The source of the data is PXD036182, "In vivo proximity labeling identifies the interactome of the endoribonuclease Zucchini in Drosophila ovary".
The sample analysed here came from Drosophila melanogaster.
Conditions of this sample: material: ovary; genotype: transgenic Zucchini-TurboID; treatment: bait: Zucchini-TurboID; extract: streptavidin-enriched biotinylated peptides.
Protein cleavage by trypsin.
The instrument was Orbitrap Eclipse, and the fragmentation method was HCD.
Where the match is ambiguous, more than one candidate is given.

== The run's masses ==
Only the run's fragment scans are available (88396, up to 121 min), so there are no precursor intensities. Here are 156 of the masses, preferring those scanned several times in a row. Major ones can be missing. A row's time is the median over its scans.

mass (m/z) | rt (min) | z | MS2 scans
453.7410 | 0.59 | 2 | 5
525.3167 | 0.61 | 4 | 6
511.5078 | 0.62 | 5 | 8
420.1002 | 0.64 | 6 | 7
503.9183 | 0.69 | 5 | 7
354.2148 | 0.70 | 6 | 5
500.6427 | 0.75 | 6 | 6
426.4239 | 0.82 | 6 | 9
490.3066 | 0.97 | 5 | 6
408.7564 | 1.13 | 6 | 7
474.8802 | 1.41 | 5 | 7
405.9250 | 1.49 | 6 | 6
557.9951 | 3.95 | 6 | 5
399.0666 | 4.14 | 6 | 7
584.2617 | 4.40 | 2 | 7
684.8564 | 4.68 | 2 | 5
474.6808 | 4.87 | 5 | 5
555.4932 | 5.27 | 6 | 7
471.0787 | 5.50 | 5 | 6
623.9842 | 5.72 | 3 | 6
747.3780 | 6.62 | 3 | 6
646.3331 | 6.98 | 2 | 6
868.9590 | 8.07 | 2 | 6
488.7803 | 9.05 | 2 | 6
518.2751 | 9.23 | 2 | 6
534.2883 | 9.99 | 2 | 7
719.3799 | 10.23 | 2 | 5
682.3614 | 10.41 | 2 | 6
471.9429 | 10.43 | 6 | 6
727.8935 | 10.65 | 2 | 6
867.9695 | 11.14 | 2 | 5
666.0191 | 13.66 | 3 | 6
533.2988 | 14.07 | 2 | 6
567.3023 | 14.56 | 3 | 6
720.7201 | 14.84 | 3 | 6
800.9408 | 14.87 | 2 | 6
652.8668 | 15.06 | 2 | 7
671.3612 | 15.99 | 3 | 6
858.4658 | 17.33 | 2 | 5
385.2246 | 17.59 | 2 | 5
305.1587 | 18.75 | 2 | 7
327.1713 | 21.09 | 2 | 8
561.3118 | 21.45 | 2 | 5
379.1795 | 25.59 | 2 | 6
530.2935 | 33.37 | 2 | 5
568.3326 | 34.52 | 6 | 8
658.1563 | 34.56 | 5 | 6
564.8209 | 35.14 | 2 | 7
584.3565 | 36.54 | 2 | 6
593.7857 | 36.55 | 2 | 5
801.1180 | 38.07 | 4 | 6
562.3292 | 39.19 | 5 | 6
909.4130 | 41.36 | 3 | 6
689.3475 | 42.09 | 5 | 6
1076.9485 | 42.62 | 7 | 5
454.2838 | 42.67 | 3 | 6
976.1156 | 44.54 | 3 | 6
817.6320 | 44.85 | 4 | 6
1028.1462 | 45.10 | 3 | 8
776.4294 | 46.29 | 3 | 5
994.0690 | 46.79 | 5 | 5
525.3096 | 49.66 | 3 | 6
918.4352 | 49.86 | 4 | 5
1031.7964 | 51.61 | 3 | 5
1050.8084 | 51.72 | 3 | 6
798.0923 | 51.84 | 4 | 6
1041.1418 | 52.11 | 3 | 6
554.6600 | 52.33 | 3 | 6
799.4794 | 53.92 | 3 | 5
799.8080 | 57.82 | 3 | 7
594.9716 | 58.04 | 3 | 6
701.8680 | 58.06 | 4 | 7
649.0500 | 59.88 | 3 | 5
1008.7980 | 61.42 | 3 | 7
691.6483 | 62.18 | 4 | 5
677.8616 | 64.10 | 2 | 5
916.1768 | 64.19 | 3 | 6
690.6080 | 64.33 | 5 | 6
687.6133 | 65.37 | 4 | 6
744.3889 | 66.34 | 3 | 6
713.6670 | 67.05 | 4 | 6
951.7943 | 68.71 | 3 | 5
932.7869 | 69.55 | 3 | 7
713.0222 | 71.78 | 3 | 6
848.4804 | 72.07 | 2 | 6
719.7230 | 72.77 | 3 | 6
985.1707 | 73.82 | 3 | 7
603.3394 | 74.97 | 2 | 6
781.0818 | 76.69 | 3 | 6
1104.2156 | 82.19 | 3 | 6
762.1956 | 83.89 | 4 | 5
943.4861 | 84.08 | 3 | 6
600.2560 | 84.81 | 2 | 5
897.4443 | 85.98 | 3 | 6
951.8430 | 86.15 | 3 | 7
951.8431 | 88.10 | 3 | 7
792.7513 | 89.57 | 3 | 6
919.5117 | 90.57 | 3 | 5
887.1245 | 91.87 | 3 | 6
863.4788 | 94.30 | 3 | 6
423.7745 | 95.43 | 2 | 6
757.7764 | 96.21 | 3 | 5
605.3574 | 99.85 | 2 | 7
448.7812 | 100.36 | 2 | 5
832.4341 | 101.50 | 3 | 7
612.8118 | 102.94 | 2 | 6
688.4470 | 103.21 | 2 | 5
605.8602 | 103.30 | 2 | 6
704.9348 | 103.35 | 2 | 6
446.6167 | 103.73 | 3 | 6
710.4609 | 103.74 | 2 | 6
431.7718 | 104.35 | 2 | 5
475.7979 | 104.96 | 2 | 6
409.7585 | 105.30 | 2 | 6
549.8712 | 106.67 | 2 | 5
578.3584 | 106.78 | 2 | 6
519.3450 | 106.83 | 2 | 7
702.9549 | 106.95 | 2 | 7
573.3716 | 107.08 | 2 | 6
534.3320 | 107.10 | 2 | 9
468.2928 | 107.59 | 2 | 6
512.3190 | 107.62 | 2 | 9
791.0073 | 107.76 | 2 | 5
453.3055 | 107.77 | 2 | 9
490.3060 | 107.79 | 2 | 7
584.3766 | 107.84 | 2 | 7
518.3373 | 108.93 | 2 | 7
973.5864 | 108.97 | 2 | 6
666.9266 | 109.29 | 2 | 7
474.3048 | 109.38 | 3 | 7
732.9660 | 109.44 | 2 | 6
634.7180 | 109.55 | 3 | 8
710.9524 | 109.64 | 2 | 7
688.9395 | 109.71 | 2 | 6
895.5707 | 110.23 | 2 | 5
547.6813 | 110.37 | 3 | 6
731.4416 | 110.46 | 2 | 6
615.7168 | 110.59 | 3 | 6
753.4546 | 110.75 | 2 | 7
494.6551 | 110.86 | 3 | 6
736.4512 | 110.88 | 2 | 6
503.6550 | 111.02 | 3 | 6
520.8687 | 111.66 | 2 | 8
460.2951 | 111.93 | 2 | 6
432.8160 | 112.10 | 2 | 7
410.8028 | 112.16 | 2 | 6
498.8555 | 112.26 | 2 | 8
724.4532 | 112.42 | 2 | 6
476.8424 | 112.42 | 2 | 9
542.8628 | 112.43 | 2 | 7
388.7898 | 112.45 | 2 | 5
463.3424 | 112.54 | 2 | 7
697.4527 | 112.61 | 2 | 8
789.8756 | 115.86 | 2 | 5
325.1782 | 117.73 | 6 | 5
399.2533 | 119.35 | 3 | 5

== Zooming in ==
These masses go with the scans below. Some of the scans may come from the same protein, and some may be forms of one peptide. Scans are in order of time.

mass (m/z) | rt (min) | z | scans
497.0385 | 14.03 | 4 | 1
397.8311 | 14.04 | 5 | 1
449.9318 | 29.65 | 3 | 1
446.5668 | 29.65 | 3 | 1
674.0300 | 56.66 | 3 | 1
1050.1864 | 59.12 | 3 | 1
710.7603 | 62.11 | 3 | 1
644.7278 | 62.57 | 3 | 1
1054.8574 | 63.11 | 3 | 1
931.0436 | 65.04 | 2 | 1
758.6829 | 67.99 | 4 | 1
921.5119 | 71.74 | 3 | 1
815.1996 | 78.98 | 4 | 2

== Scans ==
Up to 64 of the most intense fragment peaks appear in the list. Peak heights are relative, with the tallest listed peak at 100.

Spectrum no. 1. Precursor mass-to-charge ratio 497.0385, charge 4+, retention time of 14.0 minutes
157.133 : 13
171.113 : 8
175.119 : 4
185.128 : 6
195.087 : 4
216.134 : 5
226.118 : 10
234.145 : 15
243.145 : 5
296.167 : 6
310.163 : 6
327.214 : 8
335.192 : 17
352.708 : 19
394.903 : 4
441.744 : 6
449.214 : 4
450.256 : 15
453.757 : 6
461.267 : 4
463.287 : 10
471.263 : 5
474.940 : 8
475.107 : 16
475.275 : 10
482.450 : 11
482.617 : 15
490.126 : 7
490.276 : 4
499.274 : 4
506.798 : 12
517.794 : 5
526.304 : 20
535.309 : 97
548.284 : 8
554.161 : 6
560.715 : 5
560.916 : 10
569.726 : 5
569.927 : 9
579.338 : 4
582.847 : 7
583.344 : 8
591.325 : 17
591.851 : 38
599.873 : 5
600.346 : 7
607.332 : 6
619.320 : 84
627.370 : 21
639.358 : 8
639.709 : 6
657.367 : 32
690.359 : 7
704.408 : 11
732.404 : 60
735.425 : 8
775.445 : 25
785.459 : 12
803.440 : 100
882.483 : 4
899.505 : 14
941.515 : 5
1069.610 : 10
Identified fragments: y2 234.145 | y3 335.192 | y4 463.287 | y5 600.346 | y6 657.367 | y7 785.459 | y8 899.505 | y8++ 450.256 | y9++ 506.798 | y10 1069.610 | y10++ 535.309 | y11++ 591.851 | y11+++ 394.903 | y12++ 627.370 | b2 171.113 | b3 327.214 | b4 490.276 | b5 619.320 | b5++ 310.163 | b6 732.404 | b7 803.440 | y2-H2O 216.134 | y6-H2O 639.358 | y8-NH3 882.483 | y8-NH3++ 441.744 | y10-H2O++ 526.304 | y11-H2O++ 582.847 | a5 591.325 | a6 704.408 | a7 775.445 | internal LA-CO 157.133 | internal LA 185.128 | internal GH 195.087 | internal NK 243.145 | internal RYE 449.214 | internal VRYE 548.284 | y11-H2O++ isotope 583.344
Matches:
- AVRYELAIGLNKGHKTSK (99%)

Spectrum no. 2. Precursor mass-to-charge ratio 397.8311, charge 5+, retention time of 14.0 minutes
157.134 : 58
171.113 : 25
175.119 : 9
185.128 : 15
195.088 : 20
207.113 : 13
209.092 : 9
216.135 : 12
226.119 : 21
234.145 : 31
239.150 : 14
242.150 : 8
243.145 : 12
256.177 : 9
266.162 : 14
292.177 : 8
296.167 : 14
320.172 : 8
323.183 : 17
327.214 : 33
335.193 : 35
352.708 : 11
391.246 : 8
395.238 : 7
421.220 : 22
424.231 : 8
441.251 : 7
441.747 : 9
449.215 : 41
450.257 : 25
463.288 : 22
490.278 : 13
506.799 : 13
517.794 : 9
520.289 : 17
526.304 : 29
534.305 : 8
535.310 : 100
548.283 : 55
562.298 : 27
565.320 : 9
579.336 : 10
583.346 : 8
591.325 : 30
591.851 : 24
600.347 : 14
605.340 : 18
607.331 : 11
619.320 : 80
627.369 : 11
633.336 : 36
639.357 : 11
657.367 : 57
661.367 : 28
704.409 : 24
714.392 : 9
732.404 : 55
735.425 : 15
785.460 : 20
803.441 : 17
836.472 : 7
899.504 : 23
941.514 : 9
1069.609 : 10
Same neutral mass as scan 1, at another charge and at about the same time. Recurring here: that scan's y7, y8, y8++, y9++, y10, y10++, y11++ and y12++.
Identified fragments: y2 234.145 | y3 335.193 | y4 463.288 | y5 600.347 | y6 657.367 | y7 785.460 | y8 899.504 | y8++ 450.257 | y9++ 506.799 | y10 1069.609 | y10++ 535.310 | y11++ 591.851 | y12++ 627.369 | b2 171.113 | b3 327.214 | b4 490.278 | b5 619.320 | b6 732.404 | b7 803.441 | y2-H2O 216.135 | y6-H2O 639.357 | y8-H2O++ 441.251 | y8-NH3++ 441.747 | y10-H2O++ 526.304 | b6-H2O 714.392 | a5 591.325 | a6 704.409 | internal LA-CO 157.134 | internal LA 185.128 | internal GH 195.088 | internal AIG 242.150 | internal NK 243.145 | internal VR 256.177 | internal HK 266.162 | internal RY-CO 292.177 | internal RY 320.172 | internal KGH 323.183 | internal GHKT 424.231 | internal RYE 449.215 | internal VRYE 548.283 | internal RYEL 562.298
Matches:
- AVRYELAIGLNKGHKTSK (99%)

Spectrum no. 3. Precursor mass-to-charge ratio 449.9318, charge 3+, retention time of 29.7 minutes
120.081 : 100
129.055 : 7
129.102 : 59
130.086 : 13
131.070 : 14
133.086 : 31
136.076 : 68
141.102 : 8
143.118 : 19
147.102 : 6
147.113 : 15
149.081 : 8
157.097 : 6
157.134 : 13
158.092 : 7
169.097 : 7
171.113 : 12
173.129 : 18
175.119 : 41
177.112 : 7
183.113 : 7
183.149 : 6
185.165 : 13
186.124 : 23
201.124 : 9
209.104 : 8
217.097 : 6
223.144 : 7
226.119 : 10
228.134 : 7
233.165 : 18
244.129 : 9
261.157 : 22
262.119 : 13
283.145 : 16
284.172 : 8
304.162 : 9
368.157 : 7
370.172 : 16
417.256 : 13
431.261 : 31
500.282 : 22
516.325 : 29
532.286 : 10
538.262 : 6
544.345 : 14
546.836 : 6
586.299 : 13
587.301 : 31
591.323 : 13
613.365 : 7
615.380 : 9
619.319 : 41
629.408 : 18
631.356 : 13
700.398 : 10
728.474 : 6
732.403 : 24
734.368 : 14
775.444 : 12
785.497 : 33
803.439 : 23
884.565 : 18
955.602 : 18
Identified fragments: y1 147.113 | y2 261.157 | y4 431.261 | y5 544.345 | y6 615.380 | b2 171.113 | b5 619.319 | b6 732.403 | b7 803.439 | y1-H2O 129.102 | y1-NH3 130.086 | y2-NH3 244.129 | a2 143.118 | a5 591.323 | a7 775.444 | imm. Y 136.076
Matches:
- AVRYELAIGLNK as its M+1 isotope (99%)

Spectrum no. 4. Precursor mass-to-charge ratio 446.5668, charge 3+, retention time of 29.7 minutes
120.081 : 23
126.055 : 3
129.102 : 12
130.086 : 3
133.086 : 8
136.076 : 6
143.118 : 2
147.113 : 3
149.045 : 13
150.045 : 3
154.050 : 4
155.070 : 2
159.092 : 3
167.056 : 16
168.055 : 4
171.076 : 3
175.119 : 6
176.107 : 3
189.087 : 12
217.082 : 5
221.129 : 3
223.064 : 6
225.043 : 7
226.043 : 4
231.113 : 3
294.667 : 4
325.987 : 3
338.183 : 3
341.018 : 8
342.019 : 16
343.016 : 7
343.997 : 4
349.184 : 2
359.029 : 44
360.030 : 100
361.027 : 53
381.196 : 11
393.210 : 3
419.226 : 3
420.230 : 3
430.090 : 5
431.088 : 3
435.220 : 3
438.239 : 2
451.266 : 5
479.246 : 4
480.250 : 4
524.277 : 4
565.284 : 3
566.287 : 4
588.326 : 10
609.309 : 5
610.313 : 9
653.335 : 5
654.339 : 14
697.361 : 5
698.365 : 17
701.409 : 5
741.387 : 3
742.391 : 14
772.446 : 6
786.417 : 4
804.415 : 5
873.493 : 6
Identified fragments: y1 175.119 | y2 338.183 | y3 451.266 | y4 588.326 | y4++ 294.667 | y5 701.409 | y6 772.446 | y7 873.493 | b2 217.082 | a2 189.087 | imm. F 120.081 | imm. Y 136.076
Matches:
- SEFTTAIHLYR (99%)

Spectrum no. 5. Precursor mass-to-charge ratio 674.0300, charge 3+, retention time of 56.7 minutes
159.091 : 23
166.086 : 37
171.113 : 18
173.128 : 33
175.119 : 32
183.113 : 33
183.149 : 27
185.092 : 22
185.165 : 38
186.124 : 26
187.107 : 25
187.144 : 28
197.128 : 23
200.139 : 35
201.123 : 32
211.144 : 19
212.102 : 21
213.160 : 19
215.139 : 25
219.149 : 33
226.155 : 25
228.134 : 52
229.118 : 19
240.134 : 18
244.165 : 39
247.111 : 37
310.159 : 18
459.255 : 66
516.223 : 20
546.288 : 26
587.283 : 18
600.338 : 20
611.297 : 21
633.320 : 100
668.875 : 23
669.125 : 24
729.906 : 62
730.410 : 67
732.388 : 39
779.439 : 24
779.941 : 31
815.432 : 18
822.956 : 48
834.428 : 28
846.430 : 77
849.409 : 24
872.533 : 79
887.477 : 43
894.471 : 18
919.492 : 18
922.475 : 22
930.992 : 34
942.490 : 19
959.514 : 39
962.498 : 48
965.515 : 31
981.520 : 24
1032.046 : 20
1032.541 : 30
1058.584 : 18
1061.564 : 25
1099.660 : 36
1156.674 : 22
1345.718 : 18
Identified fragments: y4 459.255 | y5 546.288 | y6 633.320 | y7 732.388 | y8 846.430 | y9 959.514 | y10 1058.584 | y17++ 887.477 | b8 849.409 | b9 962.498 | b10 1061.564 | y9-NH3 942.490 | a2 219.149
Matches:
- VFGPVADYLVINVSSPNTK (99%)

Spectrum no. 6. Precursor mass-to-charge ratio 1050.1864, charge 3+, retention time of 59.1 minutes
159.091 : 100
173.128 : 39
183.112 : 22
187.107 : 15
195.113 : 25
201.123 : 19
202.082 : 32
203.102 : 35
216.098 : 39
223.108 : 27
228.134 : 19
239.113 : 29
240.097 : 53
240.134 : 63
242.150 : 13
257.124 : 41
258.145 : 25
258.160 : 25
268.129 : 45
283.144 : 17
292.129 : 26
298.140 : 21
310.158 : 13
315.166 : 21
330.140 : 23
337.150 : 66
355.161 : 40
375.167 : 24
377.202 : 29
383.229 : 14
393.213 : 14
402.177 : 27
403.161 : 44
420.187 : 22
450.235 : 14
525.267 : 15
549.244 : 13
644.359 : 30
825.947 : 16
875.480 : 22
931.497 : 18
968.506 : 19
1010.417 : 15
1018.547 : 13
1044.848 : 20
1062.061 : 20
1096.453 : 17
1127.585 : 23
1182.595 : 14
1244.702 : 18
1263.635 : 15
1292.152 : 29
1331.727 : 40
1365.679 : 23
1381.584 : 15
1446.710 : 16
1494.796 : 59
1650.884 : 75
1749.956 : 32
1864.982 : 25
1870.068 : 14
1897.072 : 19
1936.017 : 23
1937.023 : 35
Identified fragments: y3 377.202 | y6 644.359 | y8 931.497 | y11 1244.702 | y12 1331.727 | y13 1494.796 | y15 1650.884 | y15++ 825.947 | y16 1749.956 | y16++ 875.480 | y17 1864.982 | y18 1936.017 | y18++ 968.506 | y27++ 1446.710 | b2 257.124 | b3 420.187 | y2-H2O 258.145 | y22-NH3++ 1182.595 | b2-H2O 239.113 | b2-NH3 240.097 | b3-H2O 402.177 | b3-NH3 403.161 | b4-H2O 549.244 | b10-H2O 1096.453 | b13-H2O 1381.584 | internal SL-CO 173.128 | internal SL-H2O 183.112 | internal SV 187.107 | internal SL 201.123 | internal GGS 202.082 | internal SQ 216.098 | internal QY 292.129 | internal GGSQ 330.140 | y18 isotope 1937.023
Matches:
- QQYFGGSQMSVADVGVYSSLIRMPAVTEK (90%)

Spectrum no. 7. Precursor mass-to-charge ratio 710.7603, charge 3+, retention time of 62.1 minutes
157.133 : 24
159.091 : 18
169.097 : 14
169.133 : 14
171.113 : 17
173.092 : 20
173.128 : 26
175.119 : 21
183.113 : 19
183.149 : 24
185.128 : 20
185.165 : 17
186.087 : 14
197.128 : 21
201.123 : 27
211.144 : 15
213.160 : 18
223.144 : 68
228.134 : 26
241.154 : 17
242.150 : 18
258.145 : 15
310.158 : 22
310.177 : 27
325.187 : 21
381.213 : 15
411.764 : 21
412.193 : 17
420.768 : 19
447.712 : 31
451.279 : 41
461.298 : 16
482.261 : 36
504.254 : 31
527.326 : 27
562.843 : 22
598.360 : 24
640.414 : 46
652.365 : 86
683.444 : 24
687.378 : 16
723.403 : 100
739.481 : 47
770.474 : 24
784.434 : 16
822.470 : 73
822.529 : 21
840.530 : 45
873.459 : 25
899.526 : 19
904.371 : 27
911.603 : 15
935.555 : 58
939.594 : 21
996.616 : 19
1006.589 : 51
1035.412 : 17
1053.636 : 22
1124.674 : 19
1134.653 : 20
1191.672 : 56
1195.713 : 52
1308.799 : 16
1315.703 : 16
Identified fragments: y2 310.177 | y3 381.213 | y4 482.261 | y6 652.365 | y7 723.403 | y8 822.470 | y9 935.555 | y10 1006.589 | y12 1134.653 | y13 1191.672 | b5 527.326 | b6 640.414 | b7 739.481 | b8 840.530 | b8++ 420.768 | b9 939.594 | b10 996.616 | b11 1053.636 | b12 1124.674 | b12++ 562.843 | b13 1195.713 | b13++ 598.360 | b14 1308.799 | b8-H2O++ 411.764 | b9-H2O++ 461.298 | a9 911.603 | internal AL-CO 157.133 | internal LG 171.113 | internal TA 173.092 | internal SL-CO 173.128 | internal SL-H2O 183.113 | internal AL 185.128 | internal IV-CO 185.165 | internal GGA 186.087 | internal SL 201.123 | internal IV 213.160 | internal VAG 228.134 | internal AGI 242.150 | internal SLG 258.145
Matches:
- LRSLGIVTVGGAALVAGITAYK (99%)

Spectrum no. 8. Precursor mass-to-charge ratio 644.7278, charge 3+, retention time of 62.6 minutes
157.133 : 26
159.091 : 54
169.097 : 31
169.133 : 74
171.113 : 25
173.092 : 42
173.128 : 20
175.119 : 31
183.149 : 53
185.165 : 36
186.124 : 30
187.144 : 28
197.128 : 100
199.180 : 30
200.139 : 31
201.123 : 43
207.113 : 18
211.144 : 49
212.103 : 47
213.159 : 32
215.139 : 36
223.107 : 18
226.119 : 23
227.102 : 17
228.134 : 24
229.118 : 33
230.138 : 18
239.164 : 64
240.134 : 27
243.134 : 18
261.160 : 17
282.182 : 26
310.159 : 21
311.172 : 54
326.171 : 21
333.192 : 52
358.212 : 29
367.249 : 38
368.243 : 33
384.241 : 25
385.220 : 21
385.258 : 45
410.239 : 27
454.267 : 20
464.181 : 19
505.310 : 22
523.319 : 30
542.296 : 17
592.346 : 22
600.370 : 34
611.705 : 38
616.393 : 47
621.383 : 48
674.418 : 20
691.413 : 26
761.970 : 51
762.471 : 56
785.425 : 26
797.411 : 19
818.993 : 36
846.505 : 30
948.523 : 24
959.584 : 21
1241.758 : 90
Identified fragments: y2 333.192 | y7 846.505 | y8 959.584 | y10 1241.758 | y10++ 621.383 | y13++ 761.970 | y14++ 818.993 | y16+++ 611.705 | b2 197.128 | b4 410.239 | b7 691.413 | a2 169.133 | internal PAL 282.182 | internal PVN 311.172 | internal PVNPAL 592.346 | imm. W 159.091 | y13++ isotope 762.471
Matches:
- VPVNPALPK(+57.02)ISVTLIWK (40%)
- another sequence or form (60%)

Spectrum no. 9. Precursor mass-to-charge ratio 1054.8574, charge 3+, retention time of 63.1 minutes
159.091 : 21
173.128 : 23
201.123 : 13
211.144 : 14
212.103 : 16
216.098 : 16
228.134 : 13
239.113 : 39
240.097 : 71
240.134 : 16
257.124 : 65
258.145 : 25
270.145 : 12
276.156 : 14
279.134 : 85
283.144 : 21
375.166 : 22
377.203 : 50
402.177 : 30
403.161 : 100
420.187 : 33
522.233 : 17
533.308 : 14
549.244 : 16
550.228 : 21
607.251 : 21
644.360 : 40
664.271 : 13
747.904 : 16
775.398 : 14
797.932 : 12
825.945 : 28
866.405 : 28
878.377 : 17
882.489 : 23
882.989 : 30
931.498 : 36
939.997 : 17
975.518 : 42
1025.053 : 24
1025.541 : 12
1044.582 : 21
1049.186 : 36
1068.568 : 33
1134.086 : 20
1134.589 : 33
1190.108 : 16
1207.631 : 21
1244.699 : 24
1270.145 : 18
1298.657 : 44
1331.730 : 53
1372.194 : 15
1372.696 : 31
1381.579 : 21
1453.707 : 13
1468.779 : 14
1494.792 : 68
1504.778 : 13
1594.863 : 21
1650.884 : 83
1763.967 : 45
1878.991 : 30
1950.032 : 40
Identified fragments: -
Matches: unidentified

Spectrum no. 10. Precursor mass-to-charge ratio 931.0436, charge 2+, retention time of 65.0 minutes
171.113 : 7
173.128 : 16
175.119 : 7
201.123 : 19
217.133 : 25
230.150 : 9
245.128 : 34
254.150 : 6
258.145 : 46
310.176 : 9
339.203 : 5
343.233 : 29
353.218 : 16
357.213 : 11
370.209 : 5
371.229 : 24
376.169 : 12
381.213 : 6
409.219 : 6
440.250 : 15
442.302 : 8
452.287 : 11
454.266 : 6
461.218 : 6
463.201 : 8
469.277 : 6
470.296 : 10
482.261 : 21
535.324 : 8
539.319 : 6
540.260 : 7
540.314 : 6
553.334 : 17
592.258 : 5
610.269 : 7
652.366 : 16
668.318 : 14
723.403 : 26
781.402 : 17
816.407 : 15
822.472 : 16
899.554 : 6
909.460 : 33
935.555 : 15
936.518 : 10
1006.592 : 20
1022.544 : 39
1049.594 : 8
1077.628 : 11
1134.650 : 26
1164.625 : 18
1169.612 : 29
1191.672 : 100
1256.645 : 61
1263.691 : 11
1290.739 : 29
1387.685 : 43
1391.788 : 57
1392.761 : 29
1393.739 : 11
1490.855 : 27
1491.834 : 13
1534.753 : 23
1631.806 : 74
Relative to scan 7, this peptide measures about 269.19 Da lighter. Recurring here: that scan's y4, y6, y7, y8, y9, y10, y12 and y13. Moved by the same mass: that scan's b5 to 258.145 (b3 here), b6 to 371.229 (b4 here), b7 to 470.296 (b5 here).
Identified fragments: y2 310.176 | y3 381.213 | y4 482.261 | y6 652.366 | y7 723.403 | y8 822.472 | y9 935.555 | y10 1006.592 | y11 1077.628 | y11++ 539.319 | y12 1134.650 | y13 1191.672 | y14 1290.739 | y15 1391.788 | y16 1490.855 | b2 201.123 | b3 258.145 | b4 371.229 | b5 470.296 | b4-H2O 353.218 | b5-H2O 452.287 | b6-H2O 553.334 | a2 173.128 | a3 230.150 | a4 343.233 | a5 442.302 | internal LG 171.113 | internal VTVG 357.213
Matches:
- SLGIVTVGGAALVAGITAYK (99%)

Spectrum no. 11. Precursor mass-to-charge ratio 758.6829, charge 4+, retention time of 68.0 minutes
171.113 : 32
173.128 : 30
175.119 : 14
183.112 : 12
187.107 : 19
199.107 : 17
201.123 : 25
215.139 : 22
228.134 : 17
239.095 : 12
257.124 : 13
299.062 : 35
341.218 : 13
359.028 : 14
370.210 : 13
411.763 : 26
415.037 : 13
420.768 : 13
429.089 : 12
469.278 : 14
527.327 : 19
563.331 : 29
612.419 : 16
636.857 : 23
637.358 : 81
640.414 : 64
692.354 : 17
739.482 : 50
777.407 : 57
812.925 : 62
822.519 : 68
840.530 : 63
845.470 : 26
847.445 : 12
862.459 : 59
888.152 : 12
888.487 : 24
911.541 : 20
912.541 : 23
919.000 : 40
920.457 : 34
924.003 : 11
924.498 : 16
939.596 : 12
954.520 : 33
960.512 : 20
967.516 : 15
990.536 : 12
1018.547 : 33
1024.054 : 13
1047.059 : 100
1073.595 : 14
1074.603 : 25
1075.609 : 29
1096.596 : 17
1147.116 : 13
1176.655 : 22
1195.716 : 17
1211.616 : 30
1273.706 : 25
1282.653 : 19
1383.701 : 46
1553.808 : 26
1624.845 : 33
Against scan 7, this peptide measures about 901.44 Da heavier. The peaks in common include scan 7's b5, b6, b7, b8, b8++, b9 and b13. Shifted by that mass: that scan's y2 to 1211.616 (y9 here), y3 to 1282.653 (y10 here), y4 to 1383.701 (y11 here), y6 to 1553.808 (y13 here), y7 to 1624.845 (y14 here).
Identified fragments: y1 175.119 | y4 563.331 | y7 920.457 | y9 1211.616 | y10 1282.653 | y11 1383.701 | y11++ 692.354 | y13 1553.808 | y13++ 777.407 | y14 1624.845 | y14++ 812.925 | y15++ 862.459 | y16++ 919.000 | y17++ 954.520 | y19++ 1018.547 | y20++ 1047.059 | y21++ 1096.596 | y22++ 1147.116 | b5 527.327 | b6 640.414 | b7 739.482 | b8 840.530 | b8++ 420.768 | b9 939.596 | b13 1195.716 | b8-H2O 822.519 | b8-H2O++ 411.763 | a6 612.419 | internal LG 171.113 | internal SL-CO 173.128 | internal SL-H2O 183.112 | internal SL 201.123 | internal IT 215.139 | internal VAG 228.134 | internal GGAA 257.124 | internal LVAG 341.218
Matches:
- LRSLGIVTVGGAALVAGITAYKNQDQLFR (99%)

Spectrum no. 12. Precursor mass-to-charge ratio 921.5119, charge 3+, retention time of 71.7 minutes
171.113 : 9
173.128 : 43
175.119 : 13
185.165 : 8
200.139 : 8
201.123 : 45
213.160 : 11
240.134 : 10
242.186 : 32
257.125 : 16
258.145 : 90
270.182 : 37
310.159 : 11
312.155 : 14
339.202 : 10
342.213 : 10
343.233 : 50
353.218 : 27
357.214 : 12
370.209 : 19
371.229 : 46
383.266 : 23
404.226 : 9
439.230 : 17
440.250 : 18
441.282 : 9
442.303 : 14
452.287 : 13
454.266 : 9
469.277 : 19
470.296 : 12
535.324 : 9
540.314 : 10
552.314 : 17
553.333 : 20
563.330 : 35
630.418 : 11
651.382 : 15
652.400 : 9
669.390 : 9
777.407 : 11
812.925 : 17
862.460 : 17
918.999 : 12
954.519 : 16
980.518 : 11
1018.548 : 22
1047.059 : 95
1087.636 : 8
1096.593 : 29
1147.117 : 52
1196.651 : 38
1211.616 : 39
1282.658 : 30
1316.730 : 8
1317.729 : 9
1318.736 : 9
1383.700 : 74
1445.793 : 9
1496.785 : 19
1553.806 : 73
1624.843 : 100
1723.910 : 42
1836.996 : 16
Relative to scan 11, this peptide measures about 269.19 Da lighter. Shared peaks include scan 11's y14++, y15++, y16++, y17++, y19++, y20++, y21++ and y22++. Shifted by that mass: that scan's b5 to 258.145 (b3 here), b6 to 371.229 (b4 here), b7 to 470.296 (b5 here).
Identified fragments: y1 175.119 | y4 563.330 | y9 1211.616 | y10 1282.658 | y11 1383.700 | y12 1496.785 | y13 1553.806 | y13++ 777.407 | y14 1624.843 | y14++ 812.925 | y15 1723.910 | y15++ 862.460 | y16 1836.996 | y16++ 918.999 | y17++ 954.519 | y19++ 1018.548 | y20++ 1047.059 | y21++ 1096.593 | y22++ 1147.117 | y23++ 1196.651 | b2 201.123 | b3 258.145 | b4 371.229 | b5 470.296 | b3-H2O 240.134 | b4-H2O 353.218 | b5-H2O 452.287 | b6-H2O 553.333 | b7-H2O 652.400 | a2 173.128 | a4 343.233 | a5 442.303 | internal LG 171.113 | internal IV-CO 185.165 | internal IV 213.160 | internal GGAA 257.125 | internal GIV 270.182 | internal VTVG 357.214 | internal LGIV 383.266
Matches:
- SLGIVTVGGAALVAGITAYKNQDQLFR (99%)

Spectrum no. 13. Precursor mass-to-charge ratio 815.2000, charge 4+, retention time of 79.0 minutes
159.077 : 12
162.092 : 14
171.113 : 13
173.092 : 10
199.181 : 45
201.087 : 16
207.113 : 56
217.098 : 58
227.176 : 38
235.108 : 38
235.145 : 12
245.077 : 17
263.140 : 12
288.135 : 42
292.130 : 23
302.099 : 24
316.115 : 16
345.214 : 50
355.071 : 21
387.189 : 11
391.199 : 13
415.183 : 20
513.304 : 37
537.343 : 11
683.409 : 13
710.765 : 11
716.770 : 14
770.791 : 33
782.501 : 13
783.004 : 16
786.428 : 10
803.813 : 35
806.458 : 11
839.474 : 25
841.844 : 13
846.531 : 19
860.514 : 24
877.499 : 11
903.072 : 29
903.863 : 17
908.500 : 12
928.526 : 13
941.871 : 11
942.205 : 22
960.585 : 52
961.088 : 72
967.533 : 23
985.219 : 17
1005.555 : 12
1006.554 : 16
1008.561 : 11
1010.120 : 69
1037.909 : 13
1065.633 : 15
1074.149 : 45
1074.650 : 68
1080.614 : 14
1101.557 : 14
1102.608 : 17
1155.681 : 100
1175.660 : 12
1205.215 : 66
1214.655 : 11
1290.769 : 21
Identified fragments: y7 839.474 | y8 967.533 | y9 1080.614 | y22++ 1214.655 | b2 227.176 | a2 199.181
Matches:
- LIVYNNLAMTQIKIAAYDAALQSVEHVLR (60%)
- another sequence or form (40%)

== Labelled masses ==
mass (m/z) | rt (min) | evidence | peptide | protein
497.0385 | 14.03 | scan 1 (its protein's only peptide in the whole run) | AVRYELAIGLNKGHKTSK | RpL36 (rests on one peptide)
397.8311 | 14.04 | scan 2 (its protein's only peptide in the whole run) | AVRYELAIGLNKGHKTSK | RpL36 (rests on one peptide)
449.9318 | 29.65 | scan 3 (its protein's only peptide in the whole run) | AVRYELAIGLNK as its M+1 isotope | RpL36 (rests on one peptide)
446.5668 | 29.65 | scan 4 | SEFTTAIHLYR | zda
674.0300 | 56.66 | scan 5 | VFGPVADYLVINVSSPNTK | Dhod
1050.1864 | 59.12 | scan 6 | QQYFGGSQMSVADVGVYSSLIRMPAVTEK | AIMP2
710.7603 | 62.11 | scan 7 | LRSLGIVTVGGAALVAGITAYK | Dhod
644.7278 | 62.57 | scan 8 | VPVNPALPK(+57.02)ISVTLIWK (only a guess) | AIMP2, if the peptide is right
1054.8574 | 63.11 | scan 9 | unknown | -
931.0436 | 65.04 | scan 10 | SLGIVTVGGAALVAGITAYK | Dhod
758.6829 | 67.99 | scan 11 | LRSLGIVTVGGAALVAGITAYKNQDQLFR | Dhod
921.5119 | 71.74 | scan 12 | SLGIVTVGGAALVAGITAYKNQDQLFR | Dhod
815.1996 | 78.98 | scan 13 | LIVYNNLAMTQIKIAAYDAALQSVEHVLR (uncertain) | zda, if the peptide is right

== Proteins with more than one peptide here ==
- Scans 1, 2 and 3: 2 peptides of Large ribosomal subunit protein eL36 (RpL36, P49630). These scans cover residues 2-19 of its 115 residues.
- Scans 5, 7, 10, 11 and 12: 5 peptides of Dihydroorotate dehydrogenase (quinone), mitochondrial (Dhod, P32748). These scans cover residues 19-47 and 204-222 of its 405 residues.